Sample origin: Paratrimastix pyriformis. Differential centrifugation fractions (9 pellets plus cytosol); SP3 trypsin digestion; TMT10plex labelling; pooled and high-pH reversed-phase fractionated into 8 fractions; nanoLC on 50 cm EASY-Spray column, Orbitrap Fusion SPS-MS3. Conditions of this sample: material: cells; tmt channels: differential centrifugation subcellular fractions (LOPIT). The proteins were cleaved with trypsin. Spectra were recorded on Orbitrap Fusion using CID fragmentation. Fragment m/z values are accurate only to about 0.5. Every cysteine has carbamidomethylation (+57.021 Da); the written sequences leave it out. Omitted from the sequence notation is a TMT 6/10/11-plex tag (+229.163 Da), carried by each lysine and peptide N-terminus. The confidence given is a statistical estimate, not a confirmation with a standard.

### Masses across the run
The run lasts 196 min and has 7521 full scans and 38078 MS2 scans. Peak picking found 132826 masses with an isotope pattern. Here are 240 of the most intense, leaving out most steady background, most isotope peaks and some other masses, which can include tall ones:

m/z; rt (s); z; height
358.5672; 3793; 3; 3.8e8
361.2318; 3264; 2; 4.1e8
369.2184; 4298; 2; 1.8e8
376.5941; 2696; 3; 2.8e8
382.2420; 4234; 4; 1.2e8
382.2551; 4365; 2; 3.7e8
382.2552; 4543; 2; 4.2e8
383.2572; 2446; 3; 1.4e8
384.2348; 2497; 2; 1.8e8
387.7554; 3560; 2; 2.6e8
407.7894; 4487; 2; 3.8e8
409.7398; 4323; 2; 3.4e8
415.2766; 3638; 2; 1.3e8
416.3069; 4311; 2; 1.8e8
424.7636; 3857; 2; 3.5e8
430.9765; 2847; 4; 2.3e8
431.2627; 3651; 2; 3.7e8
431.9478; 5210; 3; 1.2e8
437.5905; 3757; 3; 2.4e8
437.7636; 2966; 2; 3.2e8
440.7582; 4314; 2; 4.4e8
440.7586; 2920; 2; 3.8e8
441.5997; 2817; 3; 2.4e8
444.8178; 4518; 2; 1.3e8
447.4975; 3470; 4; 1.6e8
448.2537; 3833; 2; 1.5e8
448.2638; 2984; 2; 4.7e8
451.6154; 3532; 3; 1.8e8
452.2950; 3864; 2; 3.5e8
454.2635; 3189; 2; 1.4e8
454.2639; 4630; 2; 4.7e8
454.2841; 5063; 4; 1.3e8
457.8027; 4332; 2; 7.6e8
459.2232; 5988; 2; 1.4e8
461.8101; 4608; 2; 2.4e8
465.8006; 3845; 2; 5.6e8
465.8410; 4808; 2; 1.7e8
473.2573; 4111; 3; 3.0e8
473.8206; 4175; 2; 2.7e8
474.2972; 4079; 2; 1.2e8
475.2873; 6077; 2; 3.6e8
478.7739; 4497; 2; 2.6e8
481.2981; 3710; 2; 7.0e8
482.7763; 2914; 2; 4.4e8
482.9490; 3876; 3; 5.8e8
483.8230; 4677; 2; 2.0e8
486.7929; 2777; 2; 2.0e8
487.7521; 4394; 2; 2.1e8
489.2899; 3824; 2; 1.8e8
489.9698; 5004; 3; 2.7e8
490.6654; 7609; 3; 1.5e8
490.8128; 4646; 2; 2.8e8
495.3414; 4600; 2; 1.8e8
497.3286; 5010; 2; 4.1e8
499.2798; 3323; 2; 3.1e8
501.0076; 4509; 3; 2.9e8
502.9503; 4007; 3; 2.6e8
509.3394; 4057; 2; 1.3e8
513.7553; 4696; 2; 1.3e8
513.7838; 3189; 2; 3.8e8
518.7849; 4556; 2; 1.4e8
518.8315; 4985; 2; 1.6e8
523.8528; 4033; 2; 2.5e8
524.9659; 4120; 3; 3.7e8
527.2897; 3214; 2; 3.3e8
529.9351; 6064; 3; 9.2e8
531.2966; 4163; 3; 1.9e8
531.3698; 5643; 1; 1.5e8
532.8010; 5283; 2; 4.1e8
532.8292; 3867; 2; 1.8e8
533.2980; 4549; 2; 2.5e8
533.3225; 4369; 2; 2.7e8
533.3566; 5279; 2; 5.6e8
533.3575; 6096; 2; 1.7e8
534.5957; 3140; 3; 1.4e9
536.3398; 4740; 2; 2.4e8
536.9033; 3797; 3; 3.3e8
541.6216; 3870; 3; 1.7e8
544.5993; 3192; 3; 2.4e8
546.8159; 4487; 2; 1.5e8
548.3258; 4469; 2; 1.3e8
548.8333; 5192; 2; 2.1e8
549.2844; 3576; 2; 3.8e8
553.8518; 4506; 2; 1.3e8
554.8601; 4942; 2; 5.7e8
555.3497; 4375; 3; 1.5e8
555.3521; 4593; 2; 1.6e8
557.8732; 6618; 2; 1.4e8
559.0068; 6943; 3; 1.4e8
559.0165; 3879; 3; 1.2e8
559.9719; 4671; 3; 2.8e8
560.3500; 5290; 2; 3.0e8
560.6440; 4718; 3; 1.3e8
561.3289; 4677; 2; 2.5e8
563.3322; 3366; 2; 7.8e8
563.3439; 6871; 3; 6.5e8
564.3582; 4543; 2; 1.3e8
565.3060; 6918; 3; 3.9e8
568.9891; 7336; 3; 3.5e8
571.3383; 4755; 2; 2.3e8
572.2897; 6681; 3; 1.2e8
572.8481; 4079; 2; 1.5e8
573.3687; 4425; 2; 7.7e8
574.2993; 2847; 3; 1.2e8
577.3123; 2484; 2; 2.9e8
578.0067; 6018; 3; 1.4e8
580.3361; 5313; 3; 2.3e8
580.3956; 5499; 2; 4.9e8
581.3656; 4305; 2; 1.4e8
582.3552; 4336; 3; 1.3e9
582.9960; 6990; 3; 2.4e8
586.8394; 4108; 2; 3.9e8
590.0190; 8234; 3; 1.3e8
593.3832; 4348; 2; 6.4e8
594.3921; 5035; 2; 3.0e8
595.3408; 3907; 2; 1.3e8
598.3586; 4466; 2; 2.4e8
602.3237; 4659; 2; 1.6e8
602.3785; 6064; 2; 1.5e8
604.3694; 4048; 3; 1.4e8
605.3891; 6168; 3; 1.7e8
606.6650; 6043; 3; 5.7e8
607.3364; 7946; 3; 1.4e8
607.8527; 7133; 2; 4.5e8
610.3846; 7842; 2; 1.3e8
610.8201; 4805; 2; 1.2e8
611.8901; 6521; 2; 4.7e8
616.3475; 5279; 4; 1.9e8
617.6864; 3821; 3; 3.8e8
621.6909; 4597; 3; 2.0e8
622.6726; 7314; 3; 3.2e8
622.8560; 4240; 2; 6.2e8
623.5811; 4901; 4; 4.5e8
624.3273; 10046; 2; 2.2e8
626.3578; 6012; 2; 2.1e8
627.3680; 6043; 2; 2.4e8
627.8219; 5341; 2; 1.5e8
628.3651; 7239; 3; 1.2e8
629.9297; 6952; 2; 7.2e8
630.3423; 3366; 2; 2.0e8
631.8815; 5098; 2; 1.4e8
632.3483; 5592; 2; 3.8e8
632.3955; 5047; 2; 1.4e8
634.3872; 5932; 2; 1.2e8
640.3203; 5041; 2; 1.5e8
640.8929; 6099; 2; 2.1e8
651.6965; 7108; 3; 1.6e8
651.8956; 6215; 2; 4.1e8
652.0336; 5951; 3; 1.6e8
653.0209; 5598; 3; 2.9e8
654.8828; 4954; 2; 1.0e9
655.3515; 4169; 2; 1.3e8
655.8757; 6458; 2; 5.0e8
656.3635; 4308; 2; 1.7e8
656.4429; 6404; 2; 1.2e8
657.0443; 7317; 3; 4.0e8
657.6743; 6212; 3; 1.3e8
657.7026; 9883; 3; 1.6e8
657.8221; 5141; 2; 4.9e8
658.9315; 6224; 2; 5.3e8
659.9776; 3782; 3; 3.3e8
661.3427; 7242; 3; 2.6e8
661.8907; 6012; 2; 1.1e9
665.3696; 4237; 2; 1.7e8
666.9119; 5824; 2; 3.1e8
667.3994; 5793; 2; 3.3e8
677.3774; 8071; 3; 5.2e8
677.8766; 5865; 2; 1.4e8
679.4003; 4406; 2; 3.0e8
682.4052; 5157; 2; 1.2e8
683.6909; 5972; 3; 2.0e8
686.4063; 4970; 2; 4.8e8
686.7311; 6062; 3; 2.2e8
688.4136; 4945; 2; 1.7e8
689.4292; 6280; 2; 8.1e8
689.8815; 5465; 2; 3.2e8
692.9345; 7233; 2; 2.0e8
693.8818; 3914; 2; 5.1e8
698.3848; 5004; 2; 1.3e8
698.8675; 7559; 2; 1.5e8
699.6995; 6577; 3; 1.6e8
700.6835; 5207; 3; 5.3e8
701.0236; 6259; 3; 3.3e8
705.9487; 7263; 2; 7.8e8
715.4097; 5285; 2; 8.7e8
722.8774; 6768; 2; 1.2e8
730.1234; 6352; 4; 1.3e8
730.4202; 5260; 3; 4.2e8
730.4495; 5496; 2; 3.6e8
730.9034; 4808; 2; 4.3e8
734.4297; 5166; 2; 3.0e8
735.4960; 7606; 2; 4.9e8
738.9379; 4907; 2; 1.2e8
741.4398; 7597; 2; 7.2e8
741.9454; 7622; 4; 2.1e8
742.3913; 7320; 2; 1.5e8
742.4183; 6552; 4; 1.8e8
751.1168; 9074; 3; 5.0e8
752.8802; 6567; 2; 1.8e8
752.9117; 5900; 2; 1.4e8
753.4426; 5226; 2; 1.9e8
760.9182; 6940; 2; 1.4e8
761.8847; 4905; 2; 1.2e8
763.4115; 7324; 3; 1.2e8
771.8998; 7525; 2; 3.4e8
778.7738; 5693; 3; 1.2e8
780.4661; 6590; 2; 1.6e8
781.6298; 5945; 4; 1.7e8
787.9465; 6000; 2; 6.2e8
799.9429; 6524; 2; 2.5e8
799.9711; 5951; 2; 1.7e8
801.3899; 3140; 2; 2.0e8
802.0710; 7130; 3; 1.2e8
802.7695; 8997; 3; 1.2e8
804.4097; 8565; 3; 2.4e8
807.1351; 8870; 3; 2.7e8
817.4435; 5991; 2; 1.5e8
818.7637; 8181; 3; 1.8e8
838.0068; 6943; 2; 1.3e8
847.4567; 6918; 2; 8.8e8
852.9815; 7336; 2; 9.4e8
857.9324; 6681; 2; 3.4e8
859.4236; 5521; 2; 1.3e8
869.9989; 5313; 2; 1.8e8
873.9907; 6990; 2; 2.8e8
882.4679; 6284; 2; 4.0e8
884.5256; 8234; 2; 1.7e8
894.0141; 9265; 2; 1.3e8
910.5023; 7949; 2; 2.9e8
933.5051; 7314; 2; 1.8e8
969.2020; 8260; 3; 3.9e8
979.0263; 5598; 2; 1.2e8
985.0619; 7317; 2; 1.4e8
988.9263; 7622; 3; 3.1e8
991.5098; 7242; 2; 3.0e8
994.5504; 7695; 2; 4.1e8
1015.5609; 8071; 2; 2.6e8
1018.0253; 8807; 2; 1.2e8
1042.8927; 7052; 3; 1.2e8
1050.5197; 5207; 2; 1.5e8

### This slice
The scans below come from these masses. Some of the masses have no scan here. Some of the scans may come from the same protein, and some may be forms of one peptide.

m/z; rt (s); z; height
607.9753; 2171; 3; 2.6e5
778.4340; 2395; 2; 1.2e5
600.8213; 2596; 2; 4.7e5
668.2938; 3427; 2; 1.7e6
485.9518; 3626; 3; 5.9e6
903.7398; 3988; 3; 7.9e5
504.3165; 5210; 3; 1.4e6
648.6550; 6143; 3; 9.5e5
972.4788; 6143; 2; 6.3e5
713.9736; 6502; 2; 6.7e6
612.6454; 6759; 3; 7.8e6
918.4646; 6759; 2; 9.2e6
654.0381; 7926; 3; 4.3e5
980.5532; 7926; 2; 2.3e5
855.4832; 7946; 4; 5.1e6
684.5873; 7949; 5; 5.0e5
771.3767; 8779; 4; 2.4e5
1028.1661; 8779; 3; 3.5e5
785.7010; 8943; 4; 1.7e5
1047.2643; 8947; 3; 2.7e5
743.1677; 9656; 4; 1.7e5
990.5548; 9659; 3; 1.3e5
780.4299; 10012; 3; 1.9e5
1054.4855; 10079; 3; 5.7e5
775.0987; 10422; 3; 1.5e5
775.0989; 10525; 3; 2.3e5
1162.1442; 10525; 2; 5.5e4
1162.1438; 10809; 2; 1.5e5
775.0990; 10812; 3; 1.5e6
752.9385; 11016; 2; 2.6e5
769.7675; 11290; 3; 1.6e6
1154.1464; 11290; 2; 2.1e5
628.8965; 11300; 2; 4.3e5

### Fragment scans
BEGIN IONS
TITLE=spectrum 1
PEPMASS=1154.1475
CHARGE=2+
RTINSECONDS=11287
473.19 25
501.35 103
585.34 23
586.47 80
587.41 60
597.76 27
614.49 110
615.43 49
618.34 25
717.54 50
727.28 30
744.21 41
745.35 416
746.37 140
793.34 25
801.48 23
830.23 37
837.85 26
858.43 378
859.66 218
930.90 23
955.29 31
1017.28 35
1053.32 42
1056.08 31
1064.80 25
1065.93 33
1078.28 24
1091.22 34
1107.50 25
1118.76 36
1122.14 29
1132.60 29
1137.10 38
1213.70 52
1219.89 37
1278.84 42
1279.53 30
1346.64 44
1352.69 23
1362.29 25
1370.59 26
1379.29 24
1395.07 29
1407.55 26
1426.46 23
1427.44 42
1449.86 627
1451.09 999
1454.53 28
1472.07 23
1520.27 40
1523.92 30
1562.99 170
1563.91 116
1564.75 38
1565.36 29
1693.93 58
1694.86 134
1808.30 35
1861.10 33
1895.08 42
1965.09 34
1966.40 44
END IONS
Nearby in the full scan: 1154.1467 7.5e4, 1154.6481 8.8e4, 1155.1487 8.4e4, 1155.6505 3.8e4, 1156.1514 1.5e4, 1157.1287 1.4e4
Peak labels: 501.35 -> b3 | 585.34 -> y5-H2O | 586.47 -> a4 | 614.49 -> b4 | 615.43 -> b4 isotope | 717.54 -> a5 | 745.35 -> b5 | 746.37 -> b5 isotope | 858.43 -> b6 | 1278.84 -> y11-NH3 | 1352.69 -> y12 | 1449.86 -> y13 | 1562.99 -> y14 | 1563.91 -> y14 isotope | 1693.93 -> y15 | 1965.09 -> y18
Candidate: LASLMIPGLLMTYATMPVR
ID confidence: 0.90

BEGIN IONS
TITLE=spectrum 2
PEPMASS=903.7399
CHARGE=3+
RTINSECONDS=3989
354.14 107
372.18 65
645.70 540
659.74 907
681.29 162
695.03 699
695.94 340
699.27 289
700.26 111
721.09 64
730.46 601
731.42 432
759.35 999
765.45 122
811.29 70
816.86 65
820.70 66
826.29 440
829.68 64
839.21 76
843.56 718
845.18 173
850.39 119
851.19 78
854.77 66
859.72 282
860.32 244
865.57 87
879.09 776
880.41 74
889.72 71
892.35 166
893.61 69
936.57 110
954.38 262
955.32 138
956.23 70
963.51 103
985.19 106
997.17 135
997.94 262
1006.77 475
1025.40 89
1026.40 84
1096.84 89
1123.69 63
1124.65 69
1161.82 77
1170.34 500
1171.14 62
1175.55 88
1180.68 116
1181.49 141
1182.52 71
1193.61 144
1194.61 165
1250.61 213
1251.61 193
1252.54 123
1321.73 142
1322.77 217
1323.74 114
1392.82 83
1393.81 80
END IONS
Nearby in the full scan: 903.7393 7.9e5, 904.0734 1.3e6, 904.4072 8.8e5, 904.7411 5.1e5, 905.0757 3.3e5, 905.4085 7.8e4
Peak labels: 354.14 -> y3-H2O | 372.18 -> y3 | 659.74 -> b10 2+ | 681.29 -> y6-H2O | 695.03 -> b11 2+ | 699.27 -> y6 | 700.26 -> y6 isotope | 730.46 -> b12 2+ | 765.45 -> y16 2+ | 850.39 -> b6 | 851.19 -> b6 isotope | 859.72 -> b24 3+ | 954.38 -> y9 | 955.32 -> y9 isotope | 963.51 -> b7 | 997.17 -> b19-H2O 2+ | 1025.40 -> y10 | 1123.69 -> b8 | 1175.55 -> y12-H2O | 1180.68 -> b9 | 1193.61 -> y12 | 1250.61 -> y13 | 1251.61 -> y13 isotope | 1321.73 -> y14 | 1392.82 -> y15 | 1393.81 -> y15 isotope
Candidate: GGVCSCLCGHAAGPAAGPTPTEHTD
ID confidence: 0.99

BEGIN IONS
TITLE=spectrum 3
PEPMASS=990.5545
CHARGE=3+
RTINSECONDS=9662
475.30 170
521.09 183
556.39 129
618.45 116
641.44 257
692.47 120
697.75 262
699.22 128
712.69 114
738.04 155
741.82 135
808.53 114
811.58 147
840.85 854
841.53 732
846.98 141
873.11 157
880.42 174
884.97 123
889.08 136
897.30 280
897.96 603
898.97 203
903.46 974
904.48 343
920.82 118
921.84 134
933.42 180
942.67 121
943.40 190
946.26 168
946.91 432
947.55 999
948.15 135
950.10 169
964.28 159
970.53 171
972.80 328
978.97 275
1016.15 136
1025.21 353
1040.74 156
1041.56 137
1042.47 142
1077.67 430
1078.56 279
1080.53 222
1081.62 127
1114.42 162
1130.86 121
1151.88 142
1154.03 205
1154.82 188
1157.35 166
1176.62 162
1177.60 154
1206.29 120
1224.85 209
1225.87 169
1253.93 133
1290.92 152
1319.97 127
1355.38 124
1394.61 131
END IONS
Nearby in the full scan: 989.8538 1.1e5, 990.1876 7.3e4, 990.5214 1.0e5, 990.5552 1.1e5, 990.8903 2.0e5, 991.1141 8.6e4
Peak labels: 618.45 -> y6 | 741.82 -> b15 2+ | 811.58 -> b7 | 840.85 -> b17 2+ | 897.96 -> b18 2+ | 903.46 -> y9 | 904.48 -> y9 isotope | 947.55 -> b19 2+ | 1025.21 -> b21-H2O 2+ | 1040.74 -> b10 | 1077.67 -> y11 | 1078.56 -> y11 isotope | 1080.53 -> y23 2+ | 1176.62 -> y12 or b24 2+ | 1224.85 -> b12 | 1225.87 -> b12 isotope | 1253.93 -> b26-H2O 2+ or a13
Candidate: GAPATAISAAALGLSQALVSSPSTTALASR
ID confidence: 0.90

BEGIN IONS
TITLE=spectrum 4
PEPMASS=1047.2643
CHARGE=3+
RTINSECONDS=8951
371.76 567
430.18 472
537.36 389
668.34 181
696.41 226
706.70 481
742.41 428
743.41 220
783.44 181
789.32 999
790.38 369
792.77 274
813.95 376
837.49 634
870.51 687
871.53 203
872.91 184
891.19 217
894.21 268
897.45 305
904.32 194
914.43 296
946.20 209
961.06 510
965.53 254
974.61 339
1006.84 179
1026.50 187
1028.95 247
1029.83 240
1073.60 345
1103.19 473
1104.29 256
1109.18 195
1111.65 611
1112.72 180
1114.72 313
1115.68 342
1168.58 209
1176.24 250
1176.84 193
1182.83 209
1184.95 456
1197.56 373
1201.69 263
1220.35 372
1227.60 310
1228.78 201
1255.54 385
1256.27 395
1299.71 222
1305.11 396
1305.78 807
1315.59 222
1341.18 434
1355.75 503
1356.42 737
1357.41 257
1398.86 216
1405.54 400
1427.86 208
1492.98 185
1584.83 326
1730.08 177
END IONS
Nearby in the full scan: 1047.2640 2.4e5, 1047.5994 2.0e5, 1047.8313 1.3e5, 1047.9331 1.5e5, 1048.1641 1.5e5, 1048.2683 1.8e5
Peak labels: 371.76 -> y4 2+ | 430.18 -> b2 | 742.41 -> y4 | 743.41 -> y4 isotope | 783.44 -> y13-H2O 2+ | 789.32 -> b5 | 790.38 -> b5 isotope | 792.77 -> y13 2+ | 904.32 -> y23 3+ or y15-H2O 2+ | 914.43 -> y6 | 1073.60 -> b8 | 1114.72 -> y8 | 1176.24 -> y20 2+ | 1201.69 -> b9 | 1227.60 -> y9 | 1228.78 -> y9 isotope | 1355.75 -> y23 2+ | 1405.54 -> y24 2+ | 1427.86 -> b11
Candidate: TVPFDANVQILEGDALITVGDKPIR
ID confidence: 0.99

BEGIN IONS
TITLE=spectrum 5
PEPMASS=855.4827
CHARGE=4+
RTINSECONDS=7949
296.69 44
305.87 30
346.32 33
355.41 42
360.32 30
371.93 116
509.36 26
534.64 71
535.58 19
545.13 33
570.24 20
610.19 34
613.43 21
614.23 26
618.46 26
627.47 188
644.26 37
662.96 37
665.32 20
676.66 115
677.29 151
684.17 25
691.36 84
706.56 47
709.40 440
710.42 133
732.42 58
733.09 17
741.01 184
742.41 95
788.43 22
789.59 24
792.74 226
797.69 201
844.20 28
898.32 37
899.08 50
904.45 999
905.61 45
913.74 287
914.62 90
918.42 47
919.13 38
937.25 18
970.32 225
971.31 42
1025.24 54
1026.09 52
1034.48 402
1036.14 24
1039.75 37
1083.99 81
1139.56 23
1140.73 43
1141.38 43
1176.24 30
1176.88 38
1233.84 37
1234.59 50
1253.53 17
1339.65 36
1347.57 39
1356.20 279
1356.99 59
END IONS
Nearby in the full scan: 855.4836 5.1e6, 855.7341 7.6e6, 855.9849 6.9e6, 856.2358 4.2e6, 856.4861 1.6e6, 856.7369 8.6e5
Relative to scan 4, the neutral mass is about 279.13 Da heavier. The peaks in common include that scan's y4, y4 2+, y13 2+, y20 2+ and y23 2+. Shifted by that mass: that scan's b2 to 709.40 (b5 here).
Peak labels: 305.87 -> b4 2+ | 371.93 -> y4 2+ | 509.36 -> b3 | 610.19 -> b4 | 627.47 -> b10 2+ | 677.29 -> b11 2+ | 691.36 -> b5-H2O | 706.56 -> y11 2+ | 709.40 -> b5 | 710.42 -> b5 isotope | 741.01 -> b12 2+ | 742.41 -> y4 | 788.43 -> b6-H2O | 792.74 -> y13 2+ | 797.69 -> b13 2+ | 904.45 -> y23 3+ | 913.74 -> y15 2+ | 918.42 -> b15 2+ | 970.32 -> y16 2+ | 1034.48 -> y17 2+ | 1083.99 -> y18 2+ | 1139.56 -> b9 | 1140.73 -> y19 2+ | 1176.24 -> y20 2+ | 1233.84 -> y21 2+ | 1253.53 -> b10 | 1356.20 -> y23 2+
Candidate: AAHTVPFDANVQILEGDALITVGDKPIR
ID confidence: 0.99

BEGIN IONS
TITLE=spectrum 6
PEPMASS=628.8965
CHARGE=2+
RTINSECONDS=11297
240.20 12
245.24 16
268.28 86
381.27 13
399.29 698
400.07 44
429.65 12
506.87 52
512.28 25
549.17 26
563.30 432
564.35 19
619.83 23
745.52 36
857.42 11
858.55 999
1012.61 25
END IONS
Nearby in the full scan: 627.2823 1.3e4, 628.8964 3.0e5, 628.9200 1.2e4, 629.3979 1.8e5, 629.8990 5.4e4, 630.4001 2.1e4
Compared with scan 1, this peptide measures about 1050.50 Da lighter. The peaks in common include that scan's b5 and b6. Shifted by that mass: that scan's y13 to 399.29 (y4 here), y14 to 512.28 (y5 here).
Peak labels: 245.24 -> y2 | 381.27 -> y4-H2O | 399.29 -> y4 | 512.28 -> y5 | 619.83 -> prec-H2O 2+ | 745.52 -> b5 | 858.55 -> b6 | 1012.61 -> b8
Candidate: LASLMIPGLL
ID confidence: 0.90

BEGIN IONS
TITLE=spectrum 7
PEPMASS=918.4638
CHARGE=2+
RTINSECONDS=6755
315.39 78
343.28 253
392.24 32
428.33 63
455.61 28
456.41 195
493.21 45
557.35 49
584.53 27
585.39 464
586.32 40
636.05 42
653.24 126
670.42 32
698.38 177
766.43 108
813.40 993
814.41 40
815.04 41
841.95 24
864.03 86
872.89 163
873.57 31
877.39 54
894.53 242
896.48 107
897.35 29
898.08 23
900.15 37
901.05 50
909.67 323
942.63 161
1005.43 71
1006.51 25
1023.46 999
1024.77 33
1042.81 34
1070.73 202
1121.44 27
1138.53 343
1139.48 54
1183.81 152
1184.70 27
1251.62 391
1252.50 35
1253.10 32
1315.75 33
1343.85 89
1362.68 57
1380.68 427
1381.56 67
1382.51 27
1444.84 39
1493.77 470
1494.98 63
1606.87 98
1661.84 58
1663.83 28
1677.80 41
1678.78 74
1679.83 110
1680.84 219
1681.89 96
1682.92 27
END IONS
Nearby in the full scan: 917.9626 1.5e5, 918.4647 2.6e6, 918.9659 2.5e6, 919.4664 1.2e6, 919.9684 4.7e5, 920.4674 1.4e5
Peak labels: 315.39 -> a1 | 343.28 -> b1 | 392.24 -> y3 | 428.33 -> a2 | 456.41 -> b2 | 493.21 -> y4 | 557.35 -> a3 | 585.39 -> b3 | 586.32 -> b3 isotope | 653.24 -> y5 | 698.38 -> b4 | 766.43 -> y6 | 813.40 -> b5 | 814.41 -> b5 isotope | 877.39 -> y7-NH3 | 894.53 -> y7 | 909.67 -> prec-H2O 2+ | 942.63 -> b6 | 1005.43 -> y8-H2O | 1023.46 -> y8 | 1070.73 -> b7 | 1121.44 -> y9-NH3 | 1138.53 -> y9 | 1139.48 -> y9 isotope | 1183.81 -> b8 | 1184.70 -> b8 isotope | 1251.62 -> y10 | 1252.50 -> y10 isotope | 1315.75 -> a9 | 1343.85 -> b9 | 1362.68 -> y11-H2O | 1380.68 -> y11 | 1381.56 -> y11 isotope | 1444.84 -> b10 | 1493.77 -> y12 | 1661.84 -> b12
Candidate: LIEIDEQLCTGCR
ID confidence: 0.99

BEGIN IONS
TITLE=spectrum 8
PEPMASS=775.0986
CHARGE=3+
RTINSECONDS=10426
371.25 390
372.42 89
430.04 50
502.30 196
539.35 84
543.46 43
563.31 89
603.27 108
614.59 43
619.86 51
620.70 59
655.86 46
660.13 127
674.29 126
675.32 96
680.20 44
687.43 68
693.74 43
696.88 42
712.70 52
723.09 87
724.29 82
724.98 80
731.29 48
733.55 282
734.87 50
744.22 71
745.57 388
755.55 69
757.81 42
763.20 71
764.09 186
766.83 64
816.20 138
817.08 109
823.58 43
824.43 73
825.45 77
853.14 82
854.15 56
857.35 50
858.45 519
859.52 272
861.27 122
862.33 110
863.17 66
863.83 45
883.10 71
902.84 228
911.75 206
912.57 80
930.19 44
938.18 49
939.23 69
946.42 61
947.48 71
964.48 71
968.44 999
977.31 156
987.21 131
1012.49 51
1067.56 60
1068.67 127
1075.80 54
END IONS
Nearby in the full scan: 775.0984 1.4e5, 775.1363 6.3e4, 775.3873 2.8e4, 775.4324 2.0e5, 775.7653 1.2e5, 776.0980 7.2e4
Relative to scan 6, the neutral mass is about 1066.50 Da heavier. Recurring here: scan 6's b5, b6 and b8.
Peak labels: 371.25 -> y3 | 372.42 -> y3 isotope | 502.30 -> y4 | 543.46 -> y9 2+ | 563.31 -> b9 2+ | 603.27 -> y5 | 619.86 -> b10 2+ | 674.29 -> y6 | 733.55 -> y13 2+ | 745.57 -> b5 | 825.45 -> b13 2+ | 858.45 -> b6 | 859.52 -> b6 isotope | 861.27 -> b14 2+ | 911.75 -> b15 2+ or y16 2+ | 977.31 -> b16 2+ | 1012.49 -> b8
Candidate: LASLMIPGLLM(ox)TYATMPVR
ID confidence: 0.99

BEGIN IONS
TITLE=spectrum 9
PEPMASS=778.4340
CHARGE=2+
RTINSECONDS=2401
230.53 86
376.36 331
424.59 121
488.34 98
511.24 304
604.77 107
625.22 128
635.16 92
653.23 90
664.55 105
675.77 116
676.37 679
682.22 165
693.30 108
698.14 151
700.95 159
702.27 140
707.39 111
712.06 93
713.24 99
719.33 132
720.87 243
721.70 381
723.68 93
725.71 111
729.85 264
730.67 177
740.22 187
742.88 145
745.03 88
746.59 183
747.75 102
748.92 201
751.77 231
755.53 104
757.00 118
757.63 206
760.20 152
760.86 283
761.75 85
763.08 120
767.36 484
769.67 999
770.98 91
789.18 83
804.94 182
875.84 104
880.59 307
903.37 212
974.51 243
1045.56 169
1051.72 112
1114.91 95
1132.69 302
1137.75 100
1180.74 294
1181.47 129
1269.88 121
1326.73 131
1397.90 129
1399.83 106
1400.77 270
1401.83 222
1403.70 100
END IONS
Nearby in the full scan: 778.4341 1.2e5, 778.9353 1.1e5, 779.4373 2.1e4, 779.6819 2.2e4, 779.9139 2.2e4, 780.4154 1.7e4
Peak labels: 376.36 -> y1 | 511.24 -> b3 | 653.23 -> b5 | 676.37 -> y4 | 767.36 -> b6 | 769.67 -> prec-H2O 2+ | 880.59 -> b7 | 903.37 -> y6 | 974.51 -> y7 | 1045.56 -> y8 | 1051.72 -> b9 | 1132.69 -> y9 | 1180.74 -> b10 | 1269.88 -> y10
Candidate: GHSAANIGNEK
ID confidence: 0.99

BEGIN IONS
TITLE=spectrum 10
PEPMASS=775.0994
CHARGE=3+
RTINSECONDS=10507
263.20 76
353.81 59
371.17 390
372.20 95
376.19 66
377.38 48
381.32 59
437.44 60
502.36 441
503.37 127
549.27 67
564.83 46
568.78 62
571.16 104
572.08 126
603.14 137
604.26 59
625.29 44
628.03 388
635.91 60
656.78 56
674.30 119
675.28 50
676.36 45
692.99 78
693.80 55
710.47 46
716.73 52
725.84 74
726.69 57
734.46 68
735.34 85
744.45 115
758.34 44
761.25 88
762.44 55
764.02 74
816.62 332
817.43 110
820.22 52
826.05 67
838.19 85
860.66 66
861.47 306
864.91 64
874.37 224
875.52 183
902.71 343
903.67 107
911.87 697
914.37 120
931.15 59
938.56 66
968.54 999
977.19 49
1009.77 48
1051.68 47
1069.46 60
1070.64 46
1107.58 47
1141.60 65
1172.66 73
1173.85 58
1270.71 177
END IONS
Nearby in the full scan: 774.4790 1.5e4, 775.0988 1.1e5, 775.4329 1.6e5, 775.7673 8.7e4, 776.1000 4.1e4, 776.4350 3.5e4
The same precursor as scan 8. A modification may sit on another residue here, which would move the fragments between the two sites. The peaks in common include scan 8's b14 2+, y3, y4, y5 and y6.
Peak labels: 371.17 -> y3 | 372.20 -> y3 isotope | 502.36 -> y4 | 503.37 -> y4 isotope | 571.16 -> b9 2+ | 603.14 -> y5 | 604.26 -> y5 isotope | 628.03 -> b10 2+ | 674.30 -> y6 | 675.28 -> y6 isotope | 735.34 -> b12-H2O 2+ or b12-NH3 2+ | 761.25 -> b5 | 762.44 -> b5 isotope | 816.62 -> b13-H2O 2+ | 861.47 -> b14 2+ | 874.37 -> b6 | 902.71 -> b15-H2O 2+ | 911.87 -> y16 2+ or b15 2+ | 938.56 -> y8 | 1069.46 -> y9 | 1070.64 -> y9 isotope | 1141.60 -> b9
Candidate: LASLM(ox)IPGLLMTYATMPVR
ID confidence: 0.99

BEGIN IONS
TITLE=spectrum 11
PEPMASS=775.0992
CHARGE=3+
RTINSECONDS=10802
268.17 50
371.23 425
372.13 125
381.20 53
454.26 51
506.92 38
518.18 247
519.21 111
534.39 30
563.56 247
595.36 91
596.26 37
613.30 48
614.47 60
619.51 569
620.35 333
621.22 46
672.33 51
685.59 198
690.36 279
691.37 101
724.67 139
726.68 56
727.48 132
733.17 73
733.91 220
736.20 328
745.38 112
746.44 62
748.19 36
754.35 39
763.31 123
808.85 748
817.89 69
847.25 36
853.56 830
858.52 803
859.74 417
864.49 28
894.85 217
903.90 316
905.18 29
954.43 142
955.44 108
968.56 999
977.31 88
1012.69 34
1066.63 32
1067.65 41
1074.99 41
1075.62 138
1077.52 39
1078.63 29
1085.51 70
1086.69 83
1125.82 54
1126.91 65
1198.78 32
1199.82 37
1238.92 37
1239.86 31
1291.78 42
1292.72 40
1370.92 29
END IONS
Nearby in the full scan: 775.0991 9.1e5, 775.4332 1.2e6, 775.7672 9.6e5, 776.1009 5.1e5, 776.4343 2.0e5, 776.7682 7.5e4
The same precursor as scan 8, but 6 min later. A modification may sit on another residue here, which would move the fragments between the two sites. Recurring here: that scan's b5, b6, b8, b9 2+, b16 2+ and y3.
Peak labels: 371.23 -> y3 | 372.13 -> y3 isotope | 518.18 -> y4 | 519.21 -> y4 isotope | 563.56 -> b9 2+ | 614.47 -> b4 | 619.51 -> y5 | 672.33 -> y6-H2O | 685.59 -> b11 2+ | 690.36 -> y6 | 691.37 -> y6 isotope | 736.20 -> b12 2+ | 745.38 -> b5 | 746.44 -> b5 isotope | 808.85 -> b13-H2O 2+ | 853.56 -> y7 | 858.52 -> b6 | 903.90 -> b15 2+ | 954.43 -> y8 | 977.31 -> b16 2+ | 1012.69 -> b8 | 1074.99 -> b18 2+ | 1085.51 -> y9 | 1125.82 -> b9 | 1198.78 -> y10 | 1238.92 -> b10 | 1239.86 -> b10 isotope
Candidate: LASLMIPGLLMTYATM(ox)PVR
ID confidence: 0.99

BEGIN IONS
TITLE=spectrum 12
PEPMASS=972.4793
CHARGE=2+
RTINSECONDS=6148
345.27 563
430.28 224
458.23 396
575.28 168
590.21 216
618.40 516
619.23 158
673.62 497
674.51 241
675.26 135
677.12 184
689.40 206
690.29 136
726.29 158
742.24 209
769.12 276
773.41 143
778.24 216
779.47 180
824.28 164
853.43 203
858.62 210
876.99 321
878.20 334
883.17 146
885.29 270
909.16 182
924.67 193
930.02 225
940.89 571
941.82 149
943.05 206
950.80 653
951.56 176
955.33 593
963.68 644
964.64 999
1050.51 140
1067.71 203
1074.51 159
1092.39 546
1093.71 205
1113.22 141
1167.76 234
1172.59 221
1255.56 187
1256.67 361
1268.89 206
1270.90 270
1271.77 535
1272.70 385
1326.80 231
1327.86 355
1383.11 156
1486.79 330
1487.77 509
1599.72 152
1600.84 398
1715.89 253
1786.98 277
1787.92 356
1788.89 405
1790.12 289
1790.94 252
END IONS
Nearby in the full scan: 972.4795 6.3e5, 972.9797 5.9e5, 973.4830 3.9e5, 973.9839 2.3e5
Peak labels: 345.27 -> b1 | 430.28 -> a2 | 458.23 -> b2 | 590.21 -> a3 | 618.40 -> b3 | 619.23 -> b3 isotope | 677.12 -> y5 | 689.40 -> b4 | 778.24 -> y6 | 824.28 -> a5 | 963.68 -> prec-H2O 2+ | 1050.51 -> b7-NH3 | 1067.71 -> b7 | 1074.51 -> y9-H2O | 1092.39 -> y9 | 1255.56 -> y10 | 1326.80 -> y11 | 1486.79 -> y12 | 1599.72 -> y13
Candidate: DICAYNTVTNTWTR
ID confidence: 0.99

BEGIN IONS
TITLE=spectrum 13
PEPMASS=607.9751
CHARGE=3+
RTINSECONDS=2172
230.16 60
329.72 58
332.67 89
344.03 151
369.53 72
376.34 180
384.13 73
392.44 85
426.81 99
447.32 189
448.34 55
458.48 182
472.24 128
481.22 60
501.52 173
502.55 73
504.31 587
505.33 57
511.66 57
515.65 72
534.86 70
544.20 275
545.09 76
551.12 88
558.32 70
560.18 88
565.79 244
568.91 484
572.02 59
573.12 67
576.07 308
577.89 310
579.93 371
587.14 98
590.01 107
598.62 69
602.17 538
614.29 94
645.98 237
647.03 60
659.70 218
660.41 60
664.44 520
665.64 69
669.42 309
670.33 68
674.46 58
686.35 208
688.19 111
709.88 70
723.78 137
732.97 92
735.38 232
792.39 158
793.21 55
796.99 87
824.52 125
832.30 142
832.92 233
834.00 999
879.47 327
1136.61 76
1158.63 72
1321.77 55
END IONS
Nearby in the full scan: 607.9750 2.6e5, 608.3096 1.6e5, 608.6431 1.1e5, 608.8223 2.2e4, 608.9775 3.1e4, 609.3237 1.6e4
Peak labels: 332.67 -> y4 2+ | 344.03 -> b4 2+ | 376.34 -> y1 | 392.44 -> b5 2+ | 447.32 -> y2 | 448.34 -> y2 isotope | 472.24 -> b6 2+ | 504.31 -> y3 | 505.33 -> y3 isotope | 515.65 -> b7 2+ | 544.20 -> b8 2+ | 558.32 -> b3 | 568.91 -> y9 2+ | 579.93 -> b9 2+ | 602.17 -> prec-H2O 3+ | 659.70 -> b10 2+ | 664.44 -> y4 | 669.42 -> b4-NH3 | 670.33 -> b4-NH3 isotope | 686.35 -> b4 | 688.19 -> b11 2+ | 709.88 -> y12-H2O 2+ | 723.78 -> b12 2+ | 735.38 -> y5 | 792.39 -> y6 | 793.21 -> y6 isotope | 879.47 -> y7 | 1136.61 -> y9 | 1158.63 -> b9 | 1321.77 -> y11
Candidate: RDGQPCSGACGAK
ID confidence: 0.99

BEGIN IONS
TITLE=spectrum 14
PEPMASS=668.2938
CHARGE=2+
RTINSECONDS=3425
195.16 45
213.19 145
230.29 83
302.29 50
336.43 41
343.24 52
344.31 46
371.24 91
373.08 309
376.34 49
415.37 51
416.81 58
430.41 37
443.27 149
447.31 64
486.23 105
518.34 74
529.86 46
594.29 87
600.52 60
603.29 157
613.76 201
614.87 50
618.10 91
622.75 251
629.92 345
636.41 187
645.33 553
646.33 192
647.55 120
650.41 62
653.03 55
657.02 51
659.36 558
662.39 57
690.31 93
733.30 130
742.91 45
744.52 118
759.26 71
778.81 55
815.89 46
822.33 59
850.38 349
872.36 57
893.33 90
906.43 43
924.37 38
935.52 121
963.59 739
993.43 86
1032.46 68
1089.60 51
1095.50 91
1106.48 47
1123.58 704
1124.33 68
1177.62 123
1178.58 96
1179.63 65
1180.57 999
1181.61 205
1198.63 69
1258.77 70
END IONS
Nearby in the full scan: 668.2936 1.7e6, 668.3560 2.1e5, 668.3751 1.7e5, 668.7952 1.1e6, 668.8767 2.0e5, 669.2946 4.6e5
Compared with scan 2, this peptide measures about 1373.62 Da lighter. Recurring here: scan 2's b6, b7, b8 and b9.
Peak labels: 195.16 -> y2-H2O | 213.19 -> y2 | 373.08 -> y3 | 415.37 -> a3 | 443.27 -> b3 | 447.31 -> y7 2+ | 486.23 -> y4 | 603.29 -> b4 | 659.36 -> prec-H2O 2+ | 662.39 -> a5 | 690.31 -> b5 | 733.30 -> y6 | 822.33 -> a6 | 850.38 -> b6 | 893.33 -> y7 | 935.52 -> a7 | 963.59 -> b7 | 1095.50 -> a8 | 1123.58 -> b8 | 1180.57 -> b9 | 1181.61 -> b9 isotope
Candidate: GGVCSCLCGH
ID confidence: 0.99

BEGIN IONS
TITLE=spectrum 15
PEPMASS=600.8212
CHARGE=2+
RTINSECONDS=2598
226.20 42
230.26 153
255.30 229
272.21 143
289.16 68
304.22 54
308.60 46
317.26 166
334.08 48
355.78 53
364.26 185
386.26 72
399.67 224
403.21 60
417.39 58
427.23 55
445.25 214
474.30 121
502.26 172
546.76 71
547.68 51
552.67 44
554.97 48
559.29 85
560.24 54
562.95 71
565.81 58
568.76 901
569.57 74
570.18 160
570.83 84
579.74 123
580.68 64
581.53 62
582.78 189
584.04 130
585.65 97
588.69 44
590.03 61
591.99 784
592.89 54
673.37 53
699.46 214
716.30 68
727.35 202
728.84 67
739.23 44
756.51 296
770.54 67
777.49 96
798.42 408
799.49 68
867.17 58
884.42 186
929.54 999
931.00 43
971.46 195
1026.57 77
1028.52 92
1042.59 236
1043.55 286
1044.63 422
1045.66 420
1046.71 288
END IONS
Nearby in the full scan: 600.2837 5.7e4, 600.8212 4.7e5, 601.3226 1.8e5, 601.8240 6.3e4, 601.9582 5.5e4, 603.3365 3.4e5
Peak labels: 272.21 -> y2 | 289.16 -> a1 | 317.26 -> b1 | 386.26 -> y3-NH3 | 403.21 -> y3 | 417.39 -> a2 | 427.23 -> b2-H2O | 445.25 -> b2 | 474.30 -> y4 or a3 | 502.26 -> b3 | 591.99 -> prec-H2O 2+ | 699.46 -> y6 | 727.35 -> b5 | 756.51 -> y7 | 770.54 -> a6 | 798.42 -> b6 | 799.49 -> b6 isotope | 884.42 -> y8 | 929.54 -> b7 | 1026.57 -> b8
Candidate: SQGPQAMPR
ID confidence: 0.99

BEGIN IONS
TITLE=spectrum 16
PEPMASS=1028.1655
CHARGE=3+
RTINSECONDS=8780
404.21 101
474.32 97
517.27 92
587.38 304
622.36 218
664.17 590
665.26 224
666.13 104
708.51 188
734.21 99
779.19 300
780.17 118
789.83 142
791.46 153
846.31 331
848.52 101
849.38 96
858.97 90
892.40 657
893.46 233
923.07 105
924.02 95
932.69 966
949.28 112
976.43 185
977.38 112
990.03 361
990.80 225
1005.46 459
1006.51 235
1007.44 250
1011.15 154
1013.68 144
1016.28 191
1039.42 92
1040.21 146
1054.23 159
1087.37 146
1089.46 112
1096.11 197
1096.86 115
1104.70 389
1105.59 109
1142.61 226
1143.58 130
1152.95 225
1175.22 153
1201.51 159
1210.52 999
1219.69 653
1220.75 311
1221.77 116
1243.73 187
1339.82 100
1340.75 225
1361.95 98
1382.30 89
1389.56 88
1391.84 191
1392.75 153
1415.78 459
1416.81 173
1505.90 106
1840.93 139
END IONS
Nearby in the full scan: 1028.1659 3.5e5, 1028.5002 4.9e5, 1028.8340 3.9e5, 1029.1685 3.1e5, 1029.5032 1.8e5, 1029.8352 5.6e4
Peak labels: 404.21 -> y3 | 474.32 -> b2 | 587.38 -> b3 | 622.36 -> y10 2+ or y16 3+ | 664.17 -> y5 | 665.26 -> y5 isotope | 708.51 -> y12 2+ | 779.19 -> y6 | 780.17 -> y6 isotope | 789.83 -> y13 2+ | 791.46 -> b5 | 846.31 -> y14 2+ | 848.52 -> b6 | 892.40 -> y7 | 893.46 -> y7 isotope | 932.69 -> y16 2+ | 976.43 -> b7 | 977.38 -> b7 isotope | 990.03 -> y17 2+ | 1005.46 -> y8 | 1006.51 -> y8 isotope | 1039.42 -> b18 2+ | 1054.23 -> y19 2+ | 1096.11 -> b19 2+ | 1104.70 -> b9 | 1105.59 -> b9 isotope | 1142.61 -> y9 | 1143.58 -> y9 isotope | 1152.95 -> b20 2+ | 1175.22 -> y22 2+ | 1210.52 -> b21 2+ | 1219.69 -> b10 | 1220.75 -> b10 isotope | 1243.73 -> y10 | 1361.95 -> y25 2+ | 1391.84 -> b12 | 1392.75 -> b12 isotope | 1415.78 -> y12 | 1416.81 -> y12 isotope
Candidate: MLIFGGQGAN(deam)GDLYGDTHILDMETQR
ID confidence: 0.98

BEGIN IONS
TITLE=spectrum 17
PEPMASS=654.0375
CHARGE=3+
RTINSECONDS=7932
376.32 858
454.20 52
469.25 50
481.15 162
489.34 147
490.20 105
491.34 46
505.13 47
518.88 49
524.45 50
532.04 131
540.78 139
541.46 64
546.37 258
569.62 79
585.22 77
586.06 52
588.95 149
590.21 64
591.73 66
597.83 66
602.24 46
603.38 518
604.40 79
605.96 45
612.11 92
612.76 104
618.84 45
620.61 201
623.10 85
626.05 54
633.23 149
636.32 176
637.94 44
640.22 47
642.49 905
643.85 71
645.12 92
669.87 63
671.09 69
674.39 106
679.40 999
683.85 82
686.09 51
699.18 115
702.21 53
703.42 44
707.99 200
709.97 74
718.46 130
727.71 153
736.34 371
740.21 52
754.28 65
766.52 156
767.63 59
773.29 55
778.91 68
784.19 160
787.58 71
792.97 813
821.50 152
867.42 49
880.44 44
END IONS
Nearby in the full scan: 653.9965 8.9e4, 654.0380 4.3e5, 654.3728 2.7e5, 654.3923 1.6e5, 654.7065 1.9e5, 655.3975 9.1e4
Peak labels: 376.32 -> y1 | 489.34 -> y2 | 540.78 -> b8 2+ | 546.37 -> y3 | 588.95 -> b9-H2O 2+ | 597.83 -> b9 2+ | 603.38 -> y4 | 604.40 -> y4 isotope | 643.85 -> y10 2+ | 674.39 -> b4 | 679.40 -> b10 2+ | 707.99 -> b11 2+ | 736.34 -> b12 2+ | 766.52 -> y5 | 767.63 -> y5 isotope | 792.97 -> b13 2+ | 821.50 -> b5
Candidate: MLTVFSATNYGGIK
ID confidence: 0.99

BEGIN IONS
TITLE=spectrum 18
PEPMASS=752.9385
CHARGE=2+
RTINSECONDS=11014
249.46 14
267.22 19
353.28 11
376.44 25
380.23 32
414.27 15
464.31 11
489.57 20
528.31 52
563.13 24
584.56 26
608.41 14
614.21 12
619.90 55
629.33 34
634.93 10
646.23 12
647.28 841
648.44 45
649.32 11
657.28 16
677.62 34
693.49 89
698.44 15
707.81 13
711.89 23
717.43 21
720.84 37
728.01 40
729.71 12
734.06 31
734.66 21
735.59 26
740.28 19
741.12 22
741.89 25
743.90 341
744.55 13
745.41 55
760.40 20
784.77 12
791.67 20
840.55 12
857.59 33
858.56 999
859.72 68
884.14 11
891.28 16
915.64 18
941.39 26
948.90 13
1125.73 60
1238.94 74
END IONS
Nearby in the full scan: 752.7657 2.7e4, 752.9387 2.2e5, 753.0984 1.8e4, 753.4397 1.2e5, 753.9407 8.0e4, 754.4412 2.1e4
Against scan 11, the neutral mass is about 818.41 Da lighter. Recurring here: that scan's b5, b6, b9 and b10. Moved by the same mass: that scan's y10 to 380.23 (y3 here).
Peak labels: 380.23 -> y3 | 629.33 -> y6-H2O | 647.28 -> y6 | 648.44 -> y6 isotope | 693.49 -> b11 2+ | 717.43 -> a5 | 743.90 -> prec-H2O 2+ | 745.41 -> b5 | 760.40 -> y7 | 840.55 -> b6-H2O | 858.56 -> b6 | 859.72 -> b6 isotope | 1125.73 -> b9 | 1238.94 -> b10
Candidate: LASLMIPGLLM(ox)T
ID confidence: 0.99

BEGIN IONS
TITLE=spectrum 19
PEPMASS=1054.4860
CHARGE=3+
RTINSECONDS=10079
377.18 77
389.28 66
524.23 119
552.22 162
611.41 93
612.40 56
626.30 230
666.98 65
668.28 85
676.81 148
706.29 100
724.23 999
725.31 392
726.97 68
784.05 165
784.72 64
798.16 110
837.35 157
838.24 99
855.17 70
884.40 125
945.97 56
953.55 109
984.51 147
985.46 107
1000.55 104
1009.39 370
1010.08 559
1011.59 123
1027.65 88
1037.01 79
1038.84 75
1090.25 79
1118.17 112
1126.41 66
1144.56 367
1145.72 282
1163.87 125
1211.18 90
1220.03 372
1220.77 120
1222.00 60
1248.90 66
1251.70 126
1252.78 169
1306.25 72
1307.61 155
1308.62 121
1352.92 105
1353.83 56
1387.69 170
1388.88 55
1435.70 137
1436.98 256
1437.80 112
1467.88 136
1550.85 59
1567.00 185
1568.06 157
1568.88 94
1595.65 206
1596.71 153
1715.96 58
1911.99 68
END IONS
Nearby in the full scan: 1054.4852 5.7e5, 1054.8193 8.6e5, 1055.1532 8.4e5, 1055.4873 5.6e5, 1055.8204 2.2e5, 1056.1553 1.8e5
Peak labels: 377.18 -> b1 | 389.28 -> y3 | 524.23 -> b2 | 552.22 -> y4 | 611.41 -> b3 | 706.29 -> y6-H2O or b4-H2O | 724.23 -> y6 | 725.31 -> y6 isotope | 784.05 -> b12 2+ | 798.16 -> y12 2+ | 837.35 -> y7 | 838.24 -> y7 isotope | 855.17 -> b13-H2O 2+ | 884.40 -> b5 | 984.51 -> y8 | 985.46 -> y8 isotope | 1000.55 -> b15-H2O 2+ | 1009.39 -> b15 2+ | 1027.65 -> a7 | 1126.41 -> y9-H2O | 1144.56 -> y9 | 1145.72 -> y9 isotope | 1251.70 -> b9 | 1307.61 -> y10 | 1308.62 -> y10 isotope | 1352.92 -> b10 | 1353.83 -> b10 isotope | 1435.70 -> y11 | 1436.98 -> b22 2+ | 1467.88 -> b11 | 1567.00 -> b12 | 1568.06 -> b12 isotope | 1595.65 -> y12 | 1596.71 -> y12 isotope
Candidate: FFSLCGNPVTDVCQYCFLGDYVDR
ID confidence: 0.99

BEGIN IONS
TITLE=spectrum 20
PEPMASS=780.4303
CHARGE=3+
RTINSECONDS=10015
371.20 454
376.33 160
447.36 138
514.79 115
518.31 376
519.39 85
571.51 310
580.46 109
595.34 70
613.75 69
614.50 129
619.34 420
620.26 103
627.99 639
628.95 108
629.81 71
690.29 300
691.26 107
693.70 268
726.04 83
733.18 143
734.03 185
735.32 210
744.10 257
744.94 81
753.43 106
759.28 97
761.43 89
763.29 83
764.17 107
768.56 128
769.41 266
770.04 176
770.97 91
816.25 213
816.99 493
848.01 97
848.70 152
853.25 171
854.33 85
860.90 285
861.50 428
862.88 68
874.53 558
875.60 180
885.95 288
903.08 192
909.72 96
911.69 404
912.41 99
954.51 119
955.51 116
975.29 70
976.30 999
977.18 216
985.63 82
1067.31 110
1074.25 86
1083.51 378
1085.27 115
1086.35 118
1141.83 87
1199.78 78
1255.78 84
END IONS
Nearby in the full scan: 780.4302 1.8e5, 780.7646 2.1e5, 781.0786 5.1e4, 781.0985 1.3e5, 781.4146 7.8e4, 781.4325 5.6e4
Relative to scan 10, this peptide measures about 15.99 Da heavier. Recurring here: scan 10's b5, b6, b9 2+, b10 2+ and y3. Moved by the same mass: that scan's y4 to 518.31, y5 to 619.34, y6 to 690.29.
Peak labels: 371.20 -> y3 | 518.31 -> y4 | 519.39 -> y4 isotope | 571.51 -> b9 2+ | 614.50 -> b4 | 619.34 -> y5 | 620.26 -> y5 isotope | 627.99 -> b10 2+ | 690.29 -> y6 | 691.26 -> y6 isotope | 693.70 -> b11 2+ | 744.10 -> b12 2+ | 761.43 -> b5 | 860.90 -> b14 2+ | 874.53 -> b6 | 875.60 -> b6 isotope | 911.69 -> b15 2+ | 1074.25 -> b18-H2O 2+ | 1083.51 -> b18 2+
Candidate: LASLM(ox)IPGLLMTYATM(ox)PVR
ID confidence: 0.99

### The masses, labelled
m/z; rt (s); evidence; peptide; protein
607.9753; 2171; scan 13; RDGQPCSGACGAK; 4Fe-4S ferredoxin (A0ABQ8UHM7)
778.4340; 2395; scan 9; GHSAANIGNEK; Serine/threonine-protein phosphatase (A0ABQ8UK64)
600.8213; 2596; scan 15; SQGPQAMPR; Serine/threonine-protein phosphatase (A0ABQ8UK64)
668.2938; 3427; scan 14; GGVCSCLCGH; Uncharacterized protein (A0ABQ8UDY3)
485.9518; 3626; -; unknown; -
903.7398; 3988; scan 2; GGVCSCLCGHAAGPAAGPTPTEHTD; Uncharacterized protein (A0ABQ8UDY3)
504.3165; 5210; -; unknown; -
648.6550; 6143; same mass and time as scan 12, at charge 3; DICAYNTVTNTWTR; Serine/threonine-protein phosphatase (A0ABQ8UK64)
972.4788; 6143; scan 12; DICAYNTVTNTWTR; Serine/threonine-protein phosphatase (A0ABQ8UK64)
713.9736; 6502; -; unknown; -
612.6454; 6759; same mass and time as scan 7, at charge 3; LIEIDEQLCTGCR; 4Fe-4S ferredoxin (A0ABQ8UHM7)
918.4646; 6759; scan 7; LIEIDEQLCTGCR; 4Fe-4S ferredoxin (A0ABQ8UHM7)
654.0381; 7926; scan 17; MLTVFSATNYGGIK; Serine/threonine-protein phosphatase (A0ABQ8UK64)
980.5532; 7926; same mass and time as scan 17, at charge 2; MLTVFSATNYGGIK; Serine/threonine-protein phosphatase (A0ABQ8UK64)
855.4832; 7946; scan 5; AAHTVPFDANVQILEGDALITVGDKPIR; Cytoplasmic dynein 2 heavy chain 1 (A0ABQ8UDJ7)
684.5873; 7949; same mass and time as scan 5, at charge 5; AAHTVPFDANVQILEGDALITVGDKPIR; Cytoplasmic dynein 2 heavy chain 1 (A0ABQ8UDJ7)
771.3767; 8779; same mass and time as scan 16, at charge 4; MLIFGGQGAN(deam)GDLYGDTHILDMETQR; Serine/threonine-protein phosphatase (A0ABQ8UK64)
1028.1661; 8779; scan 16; MLIFGGQGAN(deam)GDLYGDTHILDMETQR; Serine/threonine-protein phosphatase (A0ABQ8UK64)
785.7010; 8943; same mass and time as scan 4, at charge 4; TVPFDANVQILEGDALITVGDKPIR; Cytoplasmic dynein 2 heavy chain 1 (A0ABQ8UDJ7)
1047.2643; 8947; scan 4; TVPFDANVQILEGDALITVGDKPIR; Cytoplasmic dynein 2 heavy chain 1 (A0ABQ8UDJ7)
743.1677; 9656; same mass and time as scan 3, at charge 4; GAPATAISAAALGLSQALVSSPSTTALASR; Serine/threonine-protein phosphatase (A0ABQ8UK64)
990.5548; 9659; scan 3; GAPATAISAAALGLSQALVSSPSTTALASR; Serine/threonine-protein phosphatase (A0ABQ8UK64)
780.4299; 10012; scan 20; LASLM(ox)IPGLLMTYATM(ox)PVR; Uncharacterized protein (A0ABQ8UDY3)
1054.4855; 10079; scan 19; FFSLCGNPVTDVCQYCFLGDYVDR; Serine/threonine-protein phosphatase (A0ABQ8UK64)
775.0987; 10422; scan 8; LASLMIPGLLM(ox)TYATMPVR; Uncharacterized protein (A0ABQ8UDY3)
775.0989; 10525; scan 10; LASLM(ox)IPGLLMTYATMPVR; Uncharacterized protein (A0ABQ8UDY3)
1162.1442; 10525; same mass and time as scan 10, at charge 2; LASLM(ox)IPGLLMTYATMPVR; Uncharacterized protein (A0ABQ8UDY3)
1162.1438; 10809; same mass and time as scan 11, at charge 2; LASLMIPGLLMTYATM(ox)PVR; Uncharacterized protein (A0ABQ8UDY3)
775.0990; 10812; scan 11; LASLMIPGLLMTYATM(ox)PVR; Uncharacterized protein (A0ABQ8UDY3)
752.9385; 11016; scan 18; LASLMIPGLLM(ox)T; Uncharacterized protein (A0ABQ8UDY3)
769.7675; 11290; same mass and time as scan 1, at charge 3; LASLMIPGLLMTYATMPVR; Uncharacterized protein (A0ABQ8UDY3)
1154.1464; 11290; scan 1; LASLMIPGLLMTYATMPVR; Uncharacterized protein (A0ABQ8UDY3)
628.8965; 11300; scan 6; LASLMIPGLL; Uncharacterized protein (A0ABQ8UDY3)

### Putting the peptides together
- Scans 1, 2, 6, 8, 10, 11, 14, 18 and 20: 5 peptides of Uncharacterized protein (PAPYR_6968, A0ABQ8UDY3). These scans cover residues 126-144 and 212-236 of its 236 residues.
- Scans 3, 9, 12, 15, 16, 17 and 19: 7 peptides of Serine/threonine-protein phosphatase (PAPYR_4344, A0ABQ8UK64). These scans cover residues 148-156, 186-199, 272-308, 643-666, 841-854 and 930-959 of its 1091 residues.
- Scans 4 and 5: 2 peptides of Cytoplasmic dynein 2 heavy chain 1 (PAPYR_7168, A0ABQ8UDJ7). These scans cover residues 60-87 of its 1540 residues.
- Scans 7 and 13: 2 peptides of 4Fe-4S ferredoxin (PAPYR_5507, A0ABQ8UHM7). These scans cover residues 108-120 and 548-560 of its 599 residues.